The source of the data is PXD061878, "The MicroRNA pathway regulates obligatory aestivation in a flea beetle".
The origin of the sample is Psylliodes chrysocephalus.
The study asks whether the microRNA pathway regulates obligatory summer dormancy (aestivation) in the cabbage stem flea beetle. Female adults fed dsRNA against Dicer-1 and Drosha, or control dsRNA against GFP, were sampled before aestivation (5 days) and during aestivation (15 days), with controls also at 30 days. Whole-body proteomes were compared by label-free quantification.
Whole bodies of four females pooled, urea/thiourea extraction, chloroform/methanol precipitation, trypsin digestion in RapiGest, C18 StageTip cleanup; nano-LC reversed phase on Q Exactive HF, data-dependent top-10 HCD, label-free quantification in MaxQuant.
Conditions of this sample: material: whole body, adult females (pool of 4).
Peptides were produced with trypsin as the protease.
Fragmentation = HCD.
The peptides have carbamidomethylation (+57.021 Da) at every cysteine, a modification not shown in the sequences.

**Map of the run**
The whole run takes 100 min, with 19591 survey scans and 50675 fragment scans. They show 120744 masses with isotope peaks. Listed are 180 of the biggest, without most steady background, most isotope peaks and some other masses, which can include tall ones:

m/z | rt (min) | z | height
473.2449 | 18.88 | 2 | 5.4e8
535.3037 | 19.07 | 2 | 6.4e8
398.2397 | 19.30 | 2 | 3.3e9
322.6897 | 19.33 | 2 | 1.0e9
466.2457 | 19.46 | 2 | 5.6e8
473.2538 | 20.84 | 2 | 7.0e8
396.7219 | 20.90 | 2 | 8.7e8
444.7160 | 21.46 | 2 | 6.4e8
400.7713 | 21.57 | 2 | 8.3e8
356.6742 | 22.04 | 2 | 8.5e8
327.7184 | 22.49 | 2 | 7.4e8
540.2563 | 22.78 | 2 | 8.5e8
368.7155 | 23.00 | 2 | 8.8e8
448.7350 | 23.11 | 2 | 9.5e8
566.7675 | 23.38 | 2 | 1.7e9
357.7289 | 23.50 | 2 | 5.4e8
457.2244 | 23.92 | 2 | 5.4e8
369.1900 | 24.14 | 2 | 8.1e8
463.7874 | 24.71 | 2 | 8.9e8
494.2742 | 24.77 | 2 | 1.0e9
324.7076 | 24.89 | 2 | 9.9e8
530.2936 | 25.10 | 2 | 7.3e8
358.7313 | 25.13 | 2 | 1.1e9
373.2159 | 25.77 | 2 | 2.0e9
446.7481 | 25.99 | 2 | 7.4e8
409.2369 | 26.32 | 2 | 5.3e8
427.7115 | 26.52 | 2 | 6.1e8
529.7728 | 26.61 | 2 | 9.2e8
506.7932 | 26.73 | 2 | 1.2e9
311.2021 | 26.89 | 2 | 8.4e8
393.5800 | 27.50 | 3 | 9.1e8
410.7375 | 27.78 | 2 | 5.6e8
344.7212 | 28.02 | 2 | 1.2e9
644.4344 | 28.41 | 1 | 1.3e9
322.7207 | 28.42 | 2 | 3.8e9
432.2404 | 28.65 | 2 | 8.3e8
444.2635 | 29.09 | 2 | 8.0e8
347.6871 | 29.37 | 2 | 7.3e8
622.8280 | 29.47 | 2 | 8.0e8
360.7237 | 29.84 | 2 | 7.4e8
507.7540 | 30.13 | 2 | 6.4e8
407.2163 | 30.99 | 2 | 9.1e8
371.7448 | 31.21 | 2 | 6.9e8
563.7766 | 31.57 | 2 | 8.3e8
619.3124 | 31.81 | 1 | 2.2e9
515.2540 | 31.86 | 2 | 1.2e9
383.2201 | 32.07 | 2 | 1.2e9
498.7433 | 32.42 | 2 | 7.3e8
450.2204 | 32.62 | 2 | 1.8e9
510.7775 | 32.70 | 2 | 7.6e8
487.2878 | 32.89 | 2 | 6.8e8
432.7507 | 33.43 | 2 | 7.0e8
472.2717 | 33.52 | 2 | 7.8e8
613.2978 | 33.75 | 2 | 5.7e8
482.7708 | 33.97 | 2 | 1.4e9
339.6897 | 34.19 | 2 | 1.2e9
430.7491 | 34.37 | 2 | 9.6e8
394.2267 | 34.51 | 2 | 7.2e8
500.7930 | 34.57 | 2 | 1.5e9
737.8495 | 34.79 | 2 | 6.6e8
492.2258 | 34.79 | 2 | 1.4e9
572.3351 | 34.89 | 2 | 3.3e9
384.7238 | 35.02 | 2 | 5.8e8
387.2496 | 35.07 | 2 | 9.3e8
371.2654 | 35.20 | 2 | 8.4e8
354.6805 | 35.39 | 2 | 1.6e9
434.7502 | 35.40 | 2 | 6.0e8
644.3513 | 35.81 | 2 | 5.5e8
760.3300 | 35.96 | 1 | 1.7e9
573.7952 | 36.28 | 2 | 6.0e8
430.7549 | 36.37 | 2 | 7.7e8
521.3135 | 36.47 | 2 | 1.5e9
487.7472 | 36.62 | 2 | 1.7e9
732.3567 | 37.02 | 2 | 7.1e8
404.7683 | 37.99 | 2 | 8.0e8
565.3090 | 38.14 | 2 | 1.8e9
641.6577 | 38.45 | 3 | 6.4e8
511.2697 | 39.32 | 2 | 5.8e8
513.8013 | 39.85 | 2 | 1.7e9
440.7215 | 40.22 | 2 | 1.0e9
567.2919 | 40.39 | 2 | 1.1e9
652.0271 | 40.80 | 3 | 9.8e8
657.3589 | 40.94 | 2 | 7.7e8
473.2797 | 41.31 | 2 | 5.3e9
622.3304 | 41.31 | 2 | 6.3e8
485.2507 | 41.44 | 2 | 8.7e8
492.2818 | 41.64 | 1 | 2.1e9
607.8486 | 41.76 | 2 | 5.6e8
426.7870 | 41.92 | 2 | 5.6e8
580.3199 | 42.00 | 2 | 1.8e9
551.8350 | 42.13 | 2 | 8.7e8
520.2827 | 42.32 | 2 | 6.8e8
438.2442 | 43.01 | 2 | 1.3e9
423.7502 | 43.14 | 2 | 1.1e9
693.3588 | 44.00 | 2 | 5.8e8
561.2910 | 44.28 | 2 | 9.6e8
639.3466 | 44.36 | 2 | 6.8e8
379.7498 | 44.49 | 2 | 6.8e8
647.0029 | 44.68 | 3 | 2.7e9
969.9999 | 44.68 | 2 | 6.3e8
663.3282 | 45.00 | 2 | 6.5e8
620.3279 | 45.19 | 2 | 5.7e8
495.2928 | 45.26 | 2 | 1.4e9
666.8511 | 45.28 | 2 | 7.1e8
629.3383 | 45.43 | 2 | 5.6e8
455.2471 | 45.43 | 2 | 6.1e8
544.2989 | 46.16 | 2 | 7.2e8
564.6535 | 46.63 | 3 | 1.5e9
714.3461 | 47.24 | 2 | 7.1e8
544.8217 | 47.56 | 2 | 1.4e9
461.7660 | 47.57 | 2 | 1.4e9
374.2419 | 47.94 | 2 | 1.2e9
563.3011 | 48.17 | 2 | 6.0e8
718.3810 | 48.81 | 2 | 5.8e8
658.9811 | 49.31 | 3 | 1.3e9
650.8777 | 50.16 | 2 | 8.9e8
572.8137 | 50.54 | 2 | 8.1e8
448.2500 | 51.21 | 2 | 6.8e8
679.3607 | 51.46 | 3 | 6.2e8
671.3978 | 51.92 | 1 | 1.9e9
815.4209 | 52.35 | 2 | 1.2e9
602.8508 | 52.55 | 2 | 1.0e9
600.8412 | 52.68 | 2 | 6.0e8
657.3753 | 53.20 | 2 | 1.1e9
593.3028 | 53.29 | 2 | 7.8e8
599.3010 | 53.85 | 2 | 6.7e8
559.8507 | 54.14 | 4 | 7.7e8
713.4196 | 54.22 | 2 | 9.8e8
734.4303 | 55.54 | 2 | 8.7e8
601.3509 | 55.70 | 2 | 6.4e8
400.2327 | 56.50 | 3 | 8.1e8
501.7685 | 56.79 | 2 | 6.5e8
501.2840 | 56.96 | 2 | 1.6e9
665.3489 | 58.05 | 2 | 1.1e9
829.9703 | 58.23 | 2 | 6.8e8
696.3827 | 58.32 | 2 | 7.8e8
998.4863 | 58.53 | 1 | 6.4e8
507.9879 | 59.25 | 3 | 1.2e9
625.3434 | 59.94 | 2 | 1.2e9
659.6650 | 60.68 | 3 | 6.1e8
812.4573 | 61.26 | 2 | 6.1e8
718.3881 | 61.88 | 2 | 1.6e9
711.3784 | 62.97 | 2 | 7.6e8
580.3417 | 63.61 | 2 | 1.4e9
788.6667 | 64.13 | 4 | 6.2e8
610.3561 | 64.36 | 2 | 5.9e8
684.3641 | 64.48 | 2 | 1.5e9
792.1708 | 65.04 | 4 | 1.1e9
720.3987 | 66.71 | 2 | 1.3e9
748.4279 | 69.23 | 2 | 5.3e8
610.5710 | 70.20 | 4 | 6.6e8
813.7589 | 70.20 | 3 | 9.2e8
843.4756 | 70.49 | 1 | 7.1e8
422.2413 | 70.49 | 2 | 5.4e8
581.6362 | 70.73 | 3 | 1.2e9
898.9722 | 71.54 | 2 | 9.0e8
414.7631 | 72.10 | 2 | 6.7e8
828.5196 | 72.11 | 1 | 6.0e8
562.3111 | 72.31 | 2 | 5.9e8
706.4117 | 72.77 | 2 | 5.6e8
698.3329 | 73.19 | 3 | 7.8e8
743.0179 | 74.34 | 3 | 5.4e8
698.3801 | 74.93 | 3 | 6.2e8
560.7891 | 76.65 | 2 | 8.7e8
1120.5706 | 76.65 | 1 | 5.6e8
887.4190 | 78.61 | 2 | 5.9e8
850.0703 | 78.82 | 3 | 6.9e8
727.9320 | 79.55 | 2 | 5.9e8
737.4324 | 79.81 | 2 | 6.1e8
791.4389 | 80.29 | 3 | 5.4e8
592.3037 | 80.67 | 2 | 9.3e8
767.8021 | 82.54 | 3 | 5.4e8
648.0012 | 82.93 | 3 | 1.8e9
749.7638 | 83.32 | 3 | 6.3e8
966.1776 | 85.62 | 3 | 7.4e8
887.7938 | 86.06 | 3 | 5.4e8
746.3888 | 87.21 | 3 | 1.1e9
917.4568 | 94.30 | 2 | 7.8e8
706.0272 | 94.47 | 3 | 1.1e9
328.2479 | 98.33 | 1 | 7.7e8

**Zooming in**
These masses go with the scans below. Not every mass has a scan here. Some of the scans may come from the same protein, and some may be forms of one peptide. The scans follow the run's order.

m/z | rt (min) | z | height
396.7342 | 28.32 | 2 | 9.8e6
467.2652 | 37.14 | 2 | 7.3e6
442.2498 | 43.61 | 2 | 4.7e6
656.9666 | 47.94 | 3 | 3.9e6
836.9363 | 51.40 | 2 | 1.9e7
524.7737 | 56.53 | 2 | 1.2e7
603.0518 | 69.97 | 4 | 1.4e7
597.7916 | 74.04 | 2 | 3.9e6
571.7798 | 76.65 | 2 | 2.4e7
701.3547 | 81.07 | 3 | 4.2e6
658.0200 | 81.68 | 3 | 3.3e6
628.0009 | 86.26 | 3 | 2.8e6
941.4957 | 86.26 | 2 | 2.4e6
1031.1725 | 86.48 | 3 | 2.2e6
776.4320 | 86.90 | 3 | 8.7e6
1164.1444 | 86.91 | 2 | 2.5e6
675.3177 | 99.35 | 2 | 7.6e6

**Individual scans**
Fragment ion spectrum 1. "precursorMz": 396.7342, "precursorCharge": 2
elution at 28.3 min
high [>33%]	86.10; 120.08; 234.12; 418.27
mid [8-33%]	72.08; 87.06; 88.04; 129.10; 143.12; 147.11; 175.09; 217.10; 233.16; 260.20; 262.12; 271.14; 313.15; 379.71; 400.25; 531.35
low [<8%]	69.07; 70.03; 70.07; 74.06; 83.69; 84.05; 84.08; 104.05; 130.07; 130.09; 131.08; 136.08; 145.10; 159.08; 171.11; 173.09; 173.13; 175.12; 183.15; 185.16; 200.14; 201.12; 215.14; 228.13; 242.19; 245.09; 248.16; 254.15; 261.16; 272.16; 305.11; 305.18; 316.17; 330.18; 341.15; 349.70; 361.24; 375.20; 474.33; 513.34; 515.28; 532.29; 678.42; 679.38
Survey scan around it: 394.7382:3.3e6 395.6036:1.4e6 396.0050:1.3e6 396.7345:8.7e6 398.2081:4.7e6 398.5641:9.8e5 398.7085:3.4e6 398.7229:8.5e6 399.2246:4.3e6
Best candidate: NFIGTLK (prob. 0.99)
Source protein: U6 snRNA-associated Sm-like protein LSm8 (LSM8, A0A9P0D829)
Fragment assignments:
T immonium: 74.06
K-NH3 immonium: 84.08
L/I immonium: 86.10
a1: 87.06
F immonium: 120.08
y1-H2O: 129.10
y1-NH3: 130.09
int(GT-CO): 131.08
int(IG-CO): 143.12
y1: 147.11
int(GT): 159.08
int(IG): 171.11
y4-NH3^2: 201.12
int(TL): 215.14
int(FI-CO): 233.16
a2: 234.12
y2-H2O: 242.19
b2-NH3: 245.09
y2: 260.20
int(FI): 261.16
b2: 262.12
y3: 361.24
b3: 375.20
y4-H2O: 400.25
y4: 418.27
y5-H2O: 513.34
y5: 531.35
y6: 678.42

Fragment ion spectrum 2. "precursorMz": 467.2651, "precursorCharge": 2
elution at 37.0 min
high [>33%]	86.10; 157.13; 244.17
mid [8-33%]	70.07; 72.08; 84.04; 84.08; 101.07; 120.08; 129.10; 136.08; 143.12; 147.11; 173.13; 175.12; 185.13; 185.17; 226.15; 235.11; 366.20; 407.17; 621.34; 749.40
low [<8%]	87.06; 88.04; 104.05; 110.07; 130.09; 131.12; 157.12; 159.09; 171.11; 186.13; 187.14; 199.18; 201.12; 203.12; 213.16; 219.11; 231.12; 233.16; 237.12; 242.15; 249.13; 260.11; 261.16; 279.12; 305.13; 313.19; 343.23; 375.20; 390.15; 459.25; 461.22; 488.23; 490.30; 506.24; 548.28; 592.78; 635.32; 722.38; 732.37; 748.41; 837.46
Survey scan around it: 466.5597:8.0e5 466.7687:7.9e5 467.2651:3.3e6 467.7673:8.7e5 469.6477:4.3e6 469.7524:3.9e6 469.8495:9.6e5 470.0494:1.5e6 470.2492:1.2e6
Best candidate: ALQMFVPK (prob. 0.99)
Source protein: Importin N-terminal domain-containing protein (PSYICH_LOCUS9995, A0A9P0GE21)
Fragment assignments:
P immonium: 70.07
V immonium: 72.08
Q-NH3 immonium: 84.04
K-NH3 immonium: 84.08
L/I immonium: 86.10
Q immonium: 101.07
M immonium: 104.05
F immonium: 120.08
y1-H2O: 129.10
y1-NH3: 130.09
y1: 147.11
a2: 157.13
b2: 185.13
y2-H2O: 226.15
int(LQ): 242.15
y2: 244.17
int(QM): 260.11
int(MF): 279.12
b3: 313.19
y3: 343.23
y6^2: 375.20
int(QMF): 407.17
y4: 490.30
int(QMFV): 506.24
y5: 621.34
y6-NH3: 732.37
y6: 749.40

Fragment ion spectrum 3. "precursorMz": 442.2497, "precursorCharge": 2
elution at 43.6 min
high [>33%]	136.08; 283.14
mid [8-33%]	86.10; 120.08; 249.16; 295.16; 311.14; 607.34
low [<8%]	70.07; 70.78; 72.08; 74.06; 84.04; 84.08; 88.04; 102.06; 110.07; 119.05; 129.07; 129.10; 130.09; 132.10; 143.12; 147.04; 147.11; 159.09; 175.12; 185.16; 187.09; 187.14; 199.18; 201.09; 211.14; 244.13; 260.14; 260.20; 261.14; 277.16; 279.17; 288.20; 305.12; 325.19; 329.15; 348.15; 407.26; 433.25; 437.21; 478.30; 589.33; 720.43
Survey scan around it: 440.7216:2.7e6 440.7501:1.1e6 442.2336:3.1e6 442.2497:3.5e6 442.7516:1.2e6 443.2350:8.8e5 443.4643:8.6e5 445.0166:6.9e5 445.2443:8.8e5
Best candidate: YLEAFLK (prob. 0.99)
Source protein: Importin N-terminal domain-containing protein (PSYICH_LOCUS9995, A0A9P0GE21)
Fragment assignments:
E-H2O immonium: 84.04
K-NH3 immonium: 84.08
L/I immonium: 86.10
E immonium: 102.06
F immonium: 120.08
y1-H2O: 129.10
y1-NH3: 130.09
Y immonium: 136.08
y1: 147.11
int(EA): 201.09
a2: 249.16
y2: 260.20
b2: 277.16
int(EAF): 348.15
y3: 407.26
precursor-H2O^2: 433.25
y4: 478.30
y5-H2O: 589.33
y5: 607.34
y6: 720.43

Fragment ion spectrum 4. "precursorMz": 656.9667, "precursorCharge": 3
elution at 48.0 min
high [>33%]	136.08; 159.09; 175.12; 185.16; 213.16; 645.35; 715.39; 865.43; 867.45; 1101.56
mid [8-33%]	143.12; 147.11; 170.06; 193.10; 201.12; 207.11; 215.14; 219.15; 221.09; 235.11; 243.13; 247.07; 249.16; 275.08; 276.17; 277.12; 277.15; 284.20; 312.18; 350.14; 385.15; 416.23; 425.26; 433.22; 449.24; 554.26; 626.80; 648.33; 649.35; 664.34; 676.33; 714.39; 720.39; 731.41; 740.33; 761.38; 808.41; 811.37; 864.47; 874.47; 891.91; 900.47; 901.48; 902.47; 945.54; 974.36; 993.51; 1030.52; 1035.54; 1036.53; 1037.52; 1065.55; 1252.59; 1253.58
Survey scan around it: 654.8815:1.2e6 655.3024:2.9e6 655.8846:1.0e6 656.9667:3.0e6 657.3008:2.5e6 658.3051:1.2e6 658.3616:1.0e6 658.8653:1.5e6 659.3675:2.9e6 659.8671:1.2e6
Best candidate: WGGEGMVGCGIGYGYLHR (prob. 0.99)
Source protein: PDZ GRASP-type domain-containing protein (PSYICH_LOCUS8439, A0A9P0CYC2)
Fragment assignments:
Y immonium: 136.08
W immonium: 159.09
y1: 175.12
int(GCG): 275.08
y2: 312.18
y3: 425.26
y7^2: 433.22
y11^2: 626.80
y5: 645.35
y12^2: 676.33
y6: 808.41
y7: 865.43
y17^2: 891.91
y9: 1035.54
y11: 1252.59

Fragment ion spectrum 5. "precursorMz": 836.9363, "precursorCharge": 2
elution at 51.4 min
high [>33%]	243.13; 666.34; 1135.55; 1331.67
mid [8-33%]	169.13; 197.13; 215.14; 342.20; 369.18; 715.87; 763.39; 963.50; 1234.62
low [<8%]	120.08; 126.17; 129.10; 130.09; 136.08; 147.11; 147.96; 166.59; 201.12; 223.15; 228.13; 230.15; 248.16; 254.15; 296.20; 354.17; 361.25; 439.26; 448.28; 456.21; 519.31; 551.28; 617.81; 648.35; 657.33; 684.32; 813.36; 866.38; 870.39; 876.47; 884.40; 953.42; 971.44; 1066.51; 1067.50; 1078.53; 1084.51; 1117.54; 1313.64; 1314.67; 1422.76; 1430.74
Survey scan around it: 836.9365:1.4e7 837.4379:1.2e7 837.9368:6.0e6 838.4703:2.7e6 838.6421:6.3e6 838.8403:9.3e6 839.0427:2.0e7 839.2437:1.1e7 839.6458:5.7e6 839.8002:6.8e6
Best candidate: LEVPVGDSIDEASITK (prob. 0.75)
Fragment assignments:
y1-H2O: 129.10
y1-NH3: 130.09
y1: 147.11
int(VP-CO): 169.13
int(VP): 197.13
int(SI): 201.12
a2: 215.14
y2-H2O: 230.15
b2: 243.13
y2: 248.16
int(PVG): 254.15
int(VPV): 296.20
b3: 342.20
y3: 361.25
int(PVGD): 369.18
b4: 439.26
y4: 448.28
int(PVGDS): 456.21
y5: 519.31
y12^2: 617.81
y6: 648.35
y13-H2O^2: 657.33
y13^2: 666.34
y14^2: 715.87
y7: 763.39
y8: 876.47
y9: 963.50
y10: 1078.53
y11-H2O: 1117.54
y11: 1135.55
y12: 1234.62
y13: 1331.67
y14: 1430.74

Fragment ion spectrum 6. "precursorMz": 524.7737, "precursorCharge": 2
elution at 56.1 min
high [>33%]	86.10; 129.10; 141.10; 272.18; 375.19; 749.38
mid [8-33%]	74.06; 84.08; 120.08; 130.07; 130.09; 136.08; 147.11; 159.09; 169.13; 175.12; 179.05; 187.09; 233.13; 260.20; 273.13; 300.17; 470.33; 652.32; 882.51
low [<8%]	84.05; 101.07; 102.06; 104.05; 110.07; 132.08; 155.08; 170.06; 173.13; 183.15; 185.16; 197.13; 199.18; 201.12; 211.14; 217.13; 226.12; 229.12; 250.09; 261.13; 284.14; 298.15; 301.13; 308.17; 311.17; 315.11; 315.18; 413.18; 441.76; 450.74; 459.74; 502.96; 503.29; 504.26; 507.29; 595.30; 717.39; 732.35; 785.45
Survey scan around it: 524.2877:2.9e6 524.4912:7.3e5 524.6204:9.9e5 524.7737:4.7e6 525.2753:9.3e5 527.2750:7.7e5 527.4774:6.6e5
Best candidate: LWPGCLFR (prob. 0.90)
Source protein: Cellulase (PSYICH_LOCUS15006, A0A9P0DB65)
Fragment assignments:
L/I immonium: 86.10
F immonium: 120.08
int(PG): 155.08
W immonium: 159.09
y1: 175.12
a2: 272.18
int(WP): 284.14
y4^2: 298.15
b2: 300.17
int(PGC): 315.11
y6^2: 375.19
y4: 595.30
y5: 652.32
y6-NH3: 732.35
y6: 749.38

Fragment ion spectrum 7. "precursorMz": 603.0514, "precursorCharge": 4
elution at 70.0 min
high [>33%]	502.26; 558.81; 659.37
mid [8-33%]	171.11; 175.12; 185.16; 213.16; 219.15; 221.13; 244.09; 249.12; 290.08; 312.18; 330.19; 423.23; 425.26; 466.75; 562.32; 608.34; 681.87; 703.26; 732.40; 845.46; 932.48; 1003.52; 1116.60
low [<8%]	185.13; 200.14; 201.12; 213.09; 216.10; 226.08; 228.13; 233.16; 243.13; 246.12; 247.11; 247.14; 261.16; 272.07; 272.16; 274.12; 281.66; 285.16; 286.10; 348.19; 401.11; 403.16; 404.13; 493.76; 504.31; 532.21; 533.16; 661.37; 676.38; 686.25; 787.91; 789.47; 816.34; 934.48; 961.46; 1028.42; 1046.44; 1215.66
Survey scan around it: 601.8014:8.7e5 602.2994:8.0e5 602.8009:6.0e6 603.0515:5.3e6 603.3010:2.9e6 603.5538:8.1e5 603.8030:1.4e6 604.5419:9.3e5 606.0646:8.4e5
Best candidate: unassigned

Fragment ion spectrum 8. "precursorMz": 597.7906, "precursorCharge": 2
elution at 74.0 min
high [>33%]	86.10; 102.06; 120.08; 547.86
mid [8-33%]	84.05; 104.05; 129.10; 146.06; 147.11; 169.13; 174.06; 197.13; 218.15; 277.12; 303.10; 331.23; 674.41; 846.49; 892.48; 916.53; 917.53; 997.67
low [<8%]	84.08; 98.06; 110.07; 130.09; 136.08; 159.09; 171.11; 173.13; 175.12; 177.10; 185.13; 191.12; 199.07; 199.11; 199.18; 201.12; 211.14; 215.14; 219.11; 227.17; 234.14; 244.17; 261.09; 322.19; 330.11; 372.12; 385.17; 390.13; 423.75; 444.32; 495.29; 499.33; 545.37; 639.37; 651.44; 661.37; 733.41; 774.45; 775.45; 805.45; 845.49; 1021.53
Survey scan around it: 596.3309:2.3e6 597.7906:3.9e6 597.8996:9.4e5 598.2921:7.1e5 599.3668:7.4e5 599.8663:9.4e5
Best candidate: (+42.01)-MESMETILAK (prob. 0.99)
Source protein: Importin N-terminal domain-containing protein (PSYICH_LOCUS9995, A0A9P0GE21)
Fragment assignments:
E-H2O immonium: 84.05
K-NH3 immonium: 84.08
L/I immonium: 86.10
E immonium: 102.06
M immonium: 104.05
y1-H2O: 129.10
y1-NH3: 130.09
a1: 146.06
y1: 147.11
b1: 174.06
y2-NH3: 201.12
y2: 218.15
b2: 303.10
y3: 331.23
b3-H2O: 372.12
b3: 390.13
y4: 444.32
y5: 545.37
y6: 674.41
y7: 805.45
y8: 892.48
y9: 1021.53

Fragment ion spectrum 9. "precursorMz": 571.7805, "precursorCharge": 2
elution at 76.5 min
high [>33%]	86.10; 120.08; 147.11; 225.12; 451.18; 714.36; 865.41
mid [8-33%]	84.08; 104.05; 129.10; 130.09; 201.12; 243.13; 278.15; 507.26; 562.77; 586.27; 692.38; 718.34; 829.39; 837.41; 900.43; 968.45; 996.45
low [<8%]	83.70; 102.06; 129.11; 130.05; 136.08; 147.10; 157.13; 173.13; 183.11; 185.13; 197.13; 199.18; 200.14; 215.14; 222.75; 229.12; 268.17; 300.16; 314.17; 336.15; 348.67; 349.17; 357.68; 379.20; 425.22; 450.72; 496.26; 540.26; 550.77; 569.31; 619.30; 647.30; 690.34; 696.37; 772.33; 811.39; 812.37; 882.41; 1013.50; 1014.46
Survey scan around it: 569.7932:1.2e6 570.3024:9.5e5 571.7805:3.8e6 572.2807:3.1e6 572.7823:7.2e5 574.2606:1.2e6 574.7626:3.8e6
Best candidate: EM(+15.99)EIKAFMK (prob. 0.85)
Source protein: Uncharacterized protein (PSYICH_LOCUS14569, A0A9P0D8Z5)
Fragment assignments:
K-NH3 immonium: 84.08
L/I immonium: 86.10
a1: 102.06
M immonium: 104.05
F immonium: 120.08
y1-H2O: 129.10
y1-NH3: 130.09
y1: 147.11
int(KA): 200.14
int(EI-CO): 215.14
int(EI-H2O): 225.12
int(EI): 243.13
y2: 278.15
y3: 425.22
y4: 496.26
y8^2: 507.26
precursor-H2O^2: 562.77
a5: 619.30
b5: 647.30
a6: 690.34
b6: 718.34
a7: 837.41
b7: 865.41
a8: 968.45
b8: 996.45
y8: 1013.50

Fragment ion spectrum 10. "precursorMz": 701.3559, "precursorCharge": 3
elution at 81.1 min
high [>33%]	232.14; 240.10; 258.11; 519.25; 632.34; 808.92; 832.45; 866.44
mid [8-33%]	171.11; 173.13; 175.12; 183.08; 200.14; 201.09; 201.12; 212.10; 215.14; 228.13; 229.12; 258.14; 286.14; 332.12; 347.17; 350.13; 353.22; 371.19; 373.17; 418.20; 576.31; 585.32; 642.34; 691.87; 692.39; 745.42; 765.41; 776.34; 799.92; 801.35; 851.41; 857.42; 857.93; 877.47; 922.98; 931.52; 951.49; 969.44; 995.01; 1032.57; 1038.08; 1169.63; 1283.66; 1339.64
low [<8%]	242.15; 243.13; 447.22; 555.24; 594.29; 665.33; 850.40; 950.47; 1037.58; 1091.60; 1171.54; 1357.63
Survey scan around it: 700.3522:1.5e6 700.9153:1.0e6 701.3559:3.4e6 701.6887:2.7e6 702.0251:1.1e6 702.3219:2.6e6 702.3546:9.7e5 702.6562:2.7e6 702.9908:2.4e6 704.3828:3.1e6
Best candidate: (+42.01)-ASGLDSFVNHTVSIITADGR (prob. 0.99)
Source protein: U6 snRNA-associated Sm-like protein LSm8 (LSM8, A0A9P0D829)
Fragment assignments:
int(GL): 171.11
int(TV-CO): 173.13
y1: 175.12
b2-H2O: 183.08
b2: 201.09
int(TV): 201.12
int(IT): 215.14
int(LD): 229.12
y2: 232.14
b3-H2O: 240.10
b3: 258.11
int(SGL): 258.14
int(GLD): 286.14
int(DSF-H2O): 332.12
y3: 347.17
int(DSF): 350.13
b4: 371.19
int(SGLD): 373.17
y4: 418.20
y5: 519.25
b6-H2O: 555.24
y11-H2O^2: 576.31
y11^2: 585.32
y6: 632.34
y12^2: 642.34
y13^2: 691.87
y7: 745.42
y14^2: 765.41
y15-H2O^2: 799.92
y15^2: 808.92
y8: 832.45
y16-H2O^2: 857.42
y16-NH3^2: 857.93
y16^2: 866.44
y17^2: 922.98
y9: 931.52
y18^2: 951.49
y19^2: 995.01
y10: 1032.57
y11: 1169.63
b11: 1171.54
y12: 1283.66
b13-H2O: 1339.64
b13: 1357.63

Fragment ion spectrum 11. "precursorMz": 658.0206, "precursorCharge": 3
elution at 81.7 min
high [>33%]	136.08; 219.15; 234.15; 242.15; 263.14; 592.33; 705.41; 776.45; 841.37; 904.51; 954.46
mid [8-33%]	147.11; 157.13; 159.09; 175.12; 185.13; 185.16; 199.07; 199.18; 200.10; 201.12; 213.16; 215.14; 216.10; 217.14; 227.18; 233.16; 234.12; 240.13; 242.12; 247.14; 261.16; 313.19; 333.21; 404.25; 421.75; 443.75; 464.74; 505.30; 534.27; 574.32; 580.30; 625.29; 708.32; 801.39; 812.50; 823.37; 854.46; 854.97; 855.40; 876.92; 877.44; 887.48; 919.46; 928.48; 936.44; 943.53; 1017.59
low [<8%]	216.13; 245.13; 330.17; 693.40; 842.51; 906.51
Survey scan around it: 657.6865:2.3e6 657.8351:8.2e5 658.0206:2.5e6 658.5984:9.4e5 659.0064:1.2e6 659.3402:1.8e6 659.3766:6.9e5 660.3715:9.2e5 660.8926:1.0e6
Best candidate: VFSQYSEILQALSTAVSK with an M+1 precursor (prob. 0.99)
Source protein: Importin N-terminal domain-containing protein (PSYICH_LOCUS9995, A0A9P0GE21)
Fragment assignments:
Y immonium: 136.08
y1: 147.11
int(AL-CO): 157.13
int(AL): 185.13
int(IL-CO): 199.18
int(QA): 200.10
int(LS): 201.12
int(SQ): 216.10
y2-H2O: 216.13
a2: 219.15
int(IL): 227.18
y2: 234.15
int(LQ): 242.15
b2: 247.14
int(LQA): 313.19
int(SEI): 330.17
y3: 333.21
y4: 404.25
y9-H2O^2: 443.75
y5: 505.30
y6-H2O: 574.32
y6: 592.33
b5: 625.29
y7: 705.41
y8: 776.45
b7-H2O: 823.37
b7: 841.37
y9-NH3: 887.48
y9: 904.51
b8-H2O: 936.44
b8: 954.46
y10: 1017.59

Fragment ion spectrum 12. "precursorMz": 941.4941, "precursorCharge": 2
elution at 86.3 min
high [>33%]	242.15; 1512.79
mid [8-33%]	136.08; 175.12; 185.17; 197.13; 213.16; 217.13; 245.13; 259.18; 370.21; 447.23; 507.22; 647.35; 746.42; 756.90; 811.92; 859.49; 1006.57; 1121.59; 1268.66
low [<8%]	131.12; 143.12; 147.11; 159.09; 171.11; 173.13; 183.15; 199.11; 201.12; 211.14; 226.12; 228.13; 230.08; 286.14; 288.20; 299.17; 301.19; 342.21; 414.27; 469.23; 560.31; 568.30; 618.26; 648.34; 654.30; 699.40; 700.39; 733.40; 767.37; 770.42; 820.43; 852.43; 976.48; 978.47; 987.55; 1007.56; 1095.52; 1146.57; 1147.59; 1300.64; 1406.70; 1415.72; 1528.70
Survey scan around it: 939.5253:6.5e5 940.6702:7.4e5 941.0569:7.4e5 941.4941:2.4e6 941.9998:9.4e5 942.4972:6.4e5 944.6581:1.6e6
Best candidate: AGLQPFFDFIVSINGTR (prob. 0.99)
Source protein: PDZ GRASP-type domain-containing protein (PSYICH_LOCUS8439, A0A9P0CYC2)
Fragment assignments:
int(GL-CO): 143.12
int(GL): 171.11
int(SI-CO): 173.13
y1: 175.12
int(IV-CO): 185.17
int(SI): 201.12
int(IV): 213.16
int(PF-CO): 217.13
int(QP): 226.12
int(IN): 228.13
b3: 242.15
int(PF): 245.13
int(GLQ): 299.17
a4: 342.21
b4: 370.21
y4: 447.23
int(PFFD): 507.22
y5: 560.31
y6: 647.35
int(PFFDF): 654.30
y7: 746.42
y13^2: 756.90
int(PFFDFI): 767.37
y14-H2O^2: 811.92
y8: 859.49
y9: 1006.57
y10: 1121.59
y11: 1268.66
y13: 1512.79

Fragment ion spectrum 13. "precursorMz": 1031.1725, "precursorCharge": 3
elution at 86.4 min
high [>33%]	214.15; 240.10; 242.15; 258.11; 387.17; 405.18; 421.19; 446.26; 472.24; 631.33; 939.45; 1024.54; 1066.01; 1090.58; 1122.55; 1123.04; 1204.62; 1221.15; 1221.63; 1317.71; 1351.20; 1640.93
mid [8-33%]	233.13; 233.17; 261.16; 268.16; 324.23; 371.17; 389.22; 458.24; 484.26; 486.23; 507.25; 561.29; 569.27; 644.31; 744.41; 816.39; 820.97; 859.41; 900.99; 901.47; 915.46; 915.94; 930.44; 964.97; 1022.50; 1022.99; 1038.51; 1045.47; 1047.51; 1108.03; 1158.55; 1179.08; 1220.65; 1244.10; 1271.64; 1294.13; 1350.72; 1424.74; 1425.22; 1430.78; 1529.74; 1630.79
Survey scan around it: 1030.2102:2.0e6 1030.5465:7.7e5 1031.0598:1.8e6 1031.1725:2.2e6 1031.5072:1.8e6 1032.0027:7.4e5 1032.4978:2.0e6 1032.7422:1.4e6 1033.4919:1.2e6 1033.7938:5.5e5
Best candidate: unassigned

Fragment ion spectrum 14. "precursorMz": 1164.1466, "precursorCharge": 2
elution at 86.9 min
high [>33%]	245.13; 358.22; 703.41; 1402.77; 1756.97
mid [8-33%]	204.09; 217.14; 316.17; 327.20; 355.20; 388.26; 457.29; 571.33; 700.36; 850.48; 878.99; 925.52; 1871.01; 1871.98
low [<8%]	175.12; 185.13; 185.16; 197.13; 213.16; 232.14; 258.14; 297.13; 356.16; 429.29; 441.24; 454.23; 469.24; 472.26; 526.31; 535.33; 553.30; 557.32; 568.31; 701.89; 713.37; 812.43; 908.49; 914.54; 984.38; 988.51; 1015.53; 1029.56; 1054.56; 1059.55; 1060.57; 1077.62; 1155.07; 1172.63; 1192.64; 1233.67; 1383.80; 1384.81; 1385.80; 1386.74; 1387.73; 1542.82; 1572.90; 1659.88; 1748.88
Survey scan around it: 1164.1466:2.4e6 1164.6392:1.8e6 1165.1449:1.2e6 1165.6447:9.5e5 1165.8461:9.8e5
Best candidate: MILVNPSGIPLDQVFPAFLQK (prob. 0.99)
Source protein: Importin N-terminal domain-containing protein (PSYICH_LOCUS9995, A0A9P0GE21)
Fragment assignments:
int(LV-CO): 185.16
int(LV): 213.16
a2: 217.14
b2: 245.13
y2-NH3: 258.14
int(FPA): 316.17
int(LVN): 327.20
int(PSGI): 355.20
int(NPSG): 356.16
b3: 358.22
y3: 388.26
a4: 429.29
int(PLDQ): 454.23
b4: 457.29
y4: 535.33
int(PLDQV): 553.30
b5: 571.33
int(PLDQVF): 700.36
y12^2: 701.89
y6: 703.41
b8: 812.43
y7: 850.48
y16^2: 878.99
b9-NH3: 908.49
b9: 925.52
y9: 1077.62
y10: 1192.64
b12-NH3: 1233.67
y12: 1402.77
y14: 1572.90
y16: 1756.97
y17: 1871.01

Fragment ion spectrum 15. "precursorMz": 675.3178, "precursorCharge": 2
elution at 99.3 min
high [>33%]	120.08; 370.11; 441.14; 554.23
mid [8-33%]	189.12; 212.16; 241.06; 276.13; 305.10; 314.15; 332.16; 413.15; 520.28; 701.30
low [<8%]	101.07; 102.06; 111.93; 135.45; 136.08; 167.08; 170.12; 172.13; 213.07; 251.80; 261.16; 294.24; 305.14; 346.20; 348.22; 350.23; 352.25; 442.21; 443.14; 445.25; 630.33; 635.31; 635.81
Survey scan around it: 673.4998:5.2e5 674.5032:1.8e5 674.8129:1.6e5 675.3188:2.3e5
Best candidate: no reliable match

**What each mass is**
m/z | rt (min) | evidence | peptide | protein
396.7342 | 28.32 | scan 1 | NFIGTLK | LSM8
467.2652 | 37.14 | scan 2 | ALQMFVPK | Importin N-terminal domain-containing protein (A0A9P0GE21)
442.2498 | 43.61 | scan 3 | YLEAFLK | Importin N-terminal domain-containing protein (A0A9P0GE21)
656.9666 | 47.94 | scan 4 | WGGEGMVGCGIGYGYLHR | PDZ GRASP-type domain-containing protein (A0A9P0CYC2)
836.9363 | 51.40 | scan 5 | LEVPVGDSIDEASITK (uncertain) | -
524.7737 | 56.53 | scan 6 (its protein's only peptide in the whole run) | LWPGCLFR | Cellulase (A0A9P0DB65) (rests on one peptide)
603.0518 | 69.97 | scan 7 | not assigned | -
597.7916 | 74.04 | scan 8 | (+42.01)-MESMETILAK | Importin N-terminal domain-containing protein (A0A9P0GE21)
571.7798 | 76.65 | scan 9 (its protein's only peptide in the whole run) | EM(+15.99)EIKAFMK | Uncharacterized protein (A0A9P0D8Z5) (rests on one peptide)
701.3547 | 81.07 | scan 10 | (+42.01)-ASGLDSFVNHTVSIITADGR | LSM8
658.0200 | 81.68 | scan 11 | VFSQYSEILQALSTAVSK with an M+1 precursor | Importin N-terminal domain-containing protein (A0A9P0GE21)
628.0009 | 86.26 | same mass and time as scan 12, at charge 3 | AGLQPFFDFIVSINGTR | PDZ GRASP-type domain-containing protein (A0A9P0CYC2)
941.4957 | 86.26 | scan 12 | AGLQPFFDFIVSINGTR | PDZ GRASP-type domain-containing protein (A0A9P0CYC2)
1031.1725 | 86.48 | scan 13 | not assigned | -
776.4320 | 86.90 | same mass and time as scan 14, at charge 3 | MILVNPSGIPLDQVFPAFLQK | Importin N-terminal domain-containing protein (A0A9P0GE21)
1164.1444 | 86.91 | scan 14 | MILVNPSGIPLDQVFPAFLQK | Importin N-terminal domain-containing protein (A0A9P0GE21)
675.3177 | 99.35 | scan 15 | not assigned | -

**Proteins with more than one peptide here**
- Scans 1 and 10: 2 peptides of U6 snRNA-associated Sm-like protein LSm8 (LSM8, A0A9P0D829). These scans cover residues 2-28 of its 96 residues.
- Scans 2, 3, 8, 11 and 14: 5 peptides of Importin N-terminal domain-containing protein (PSYICH_LOCUS9995, A0A9P0GE21). These scans cover residues 1-10, 388-394, 752-759, 942-959 and 976-996 of its 1089 residues.
- Scans 4 and 12: 2 peptides of PDZ GRASP-type domain-containing protein (PSYICH_LOCUS8439, A0A9P0CYC2). These scans cover residues 31-47 and 184-201 of its 411 residues.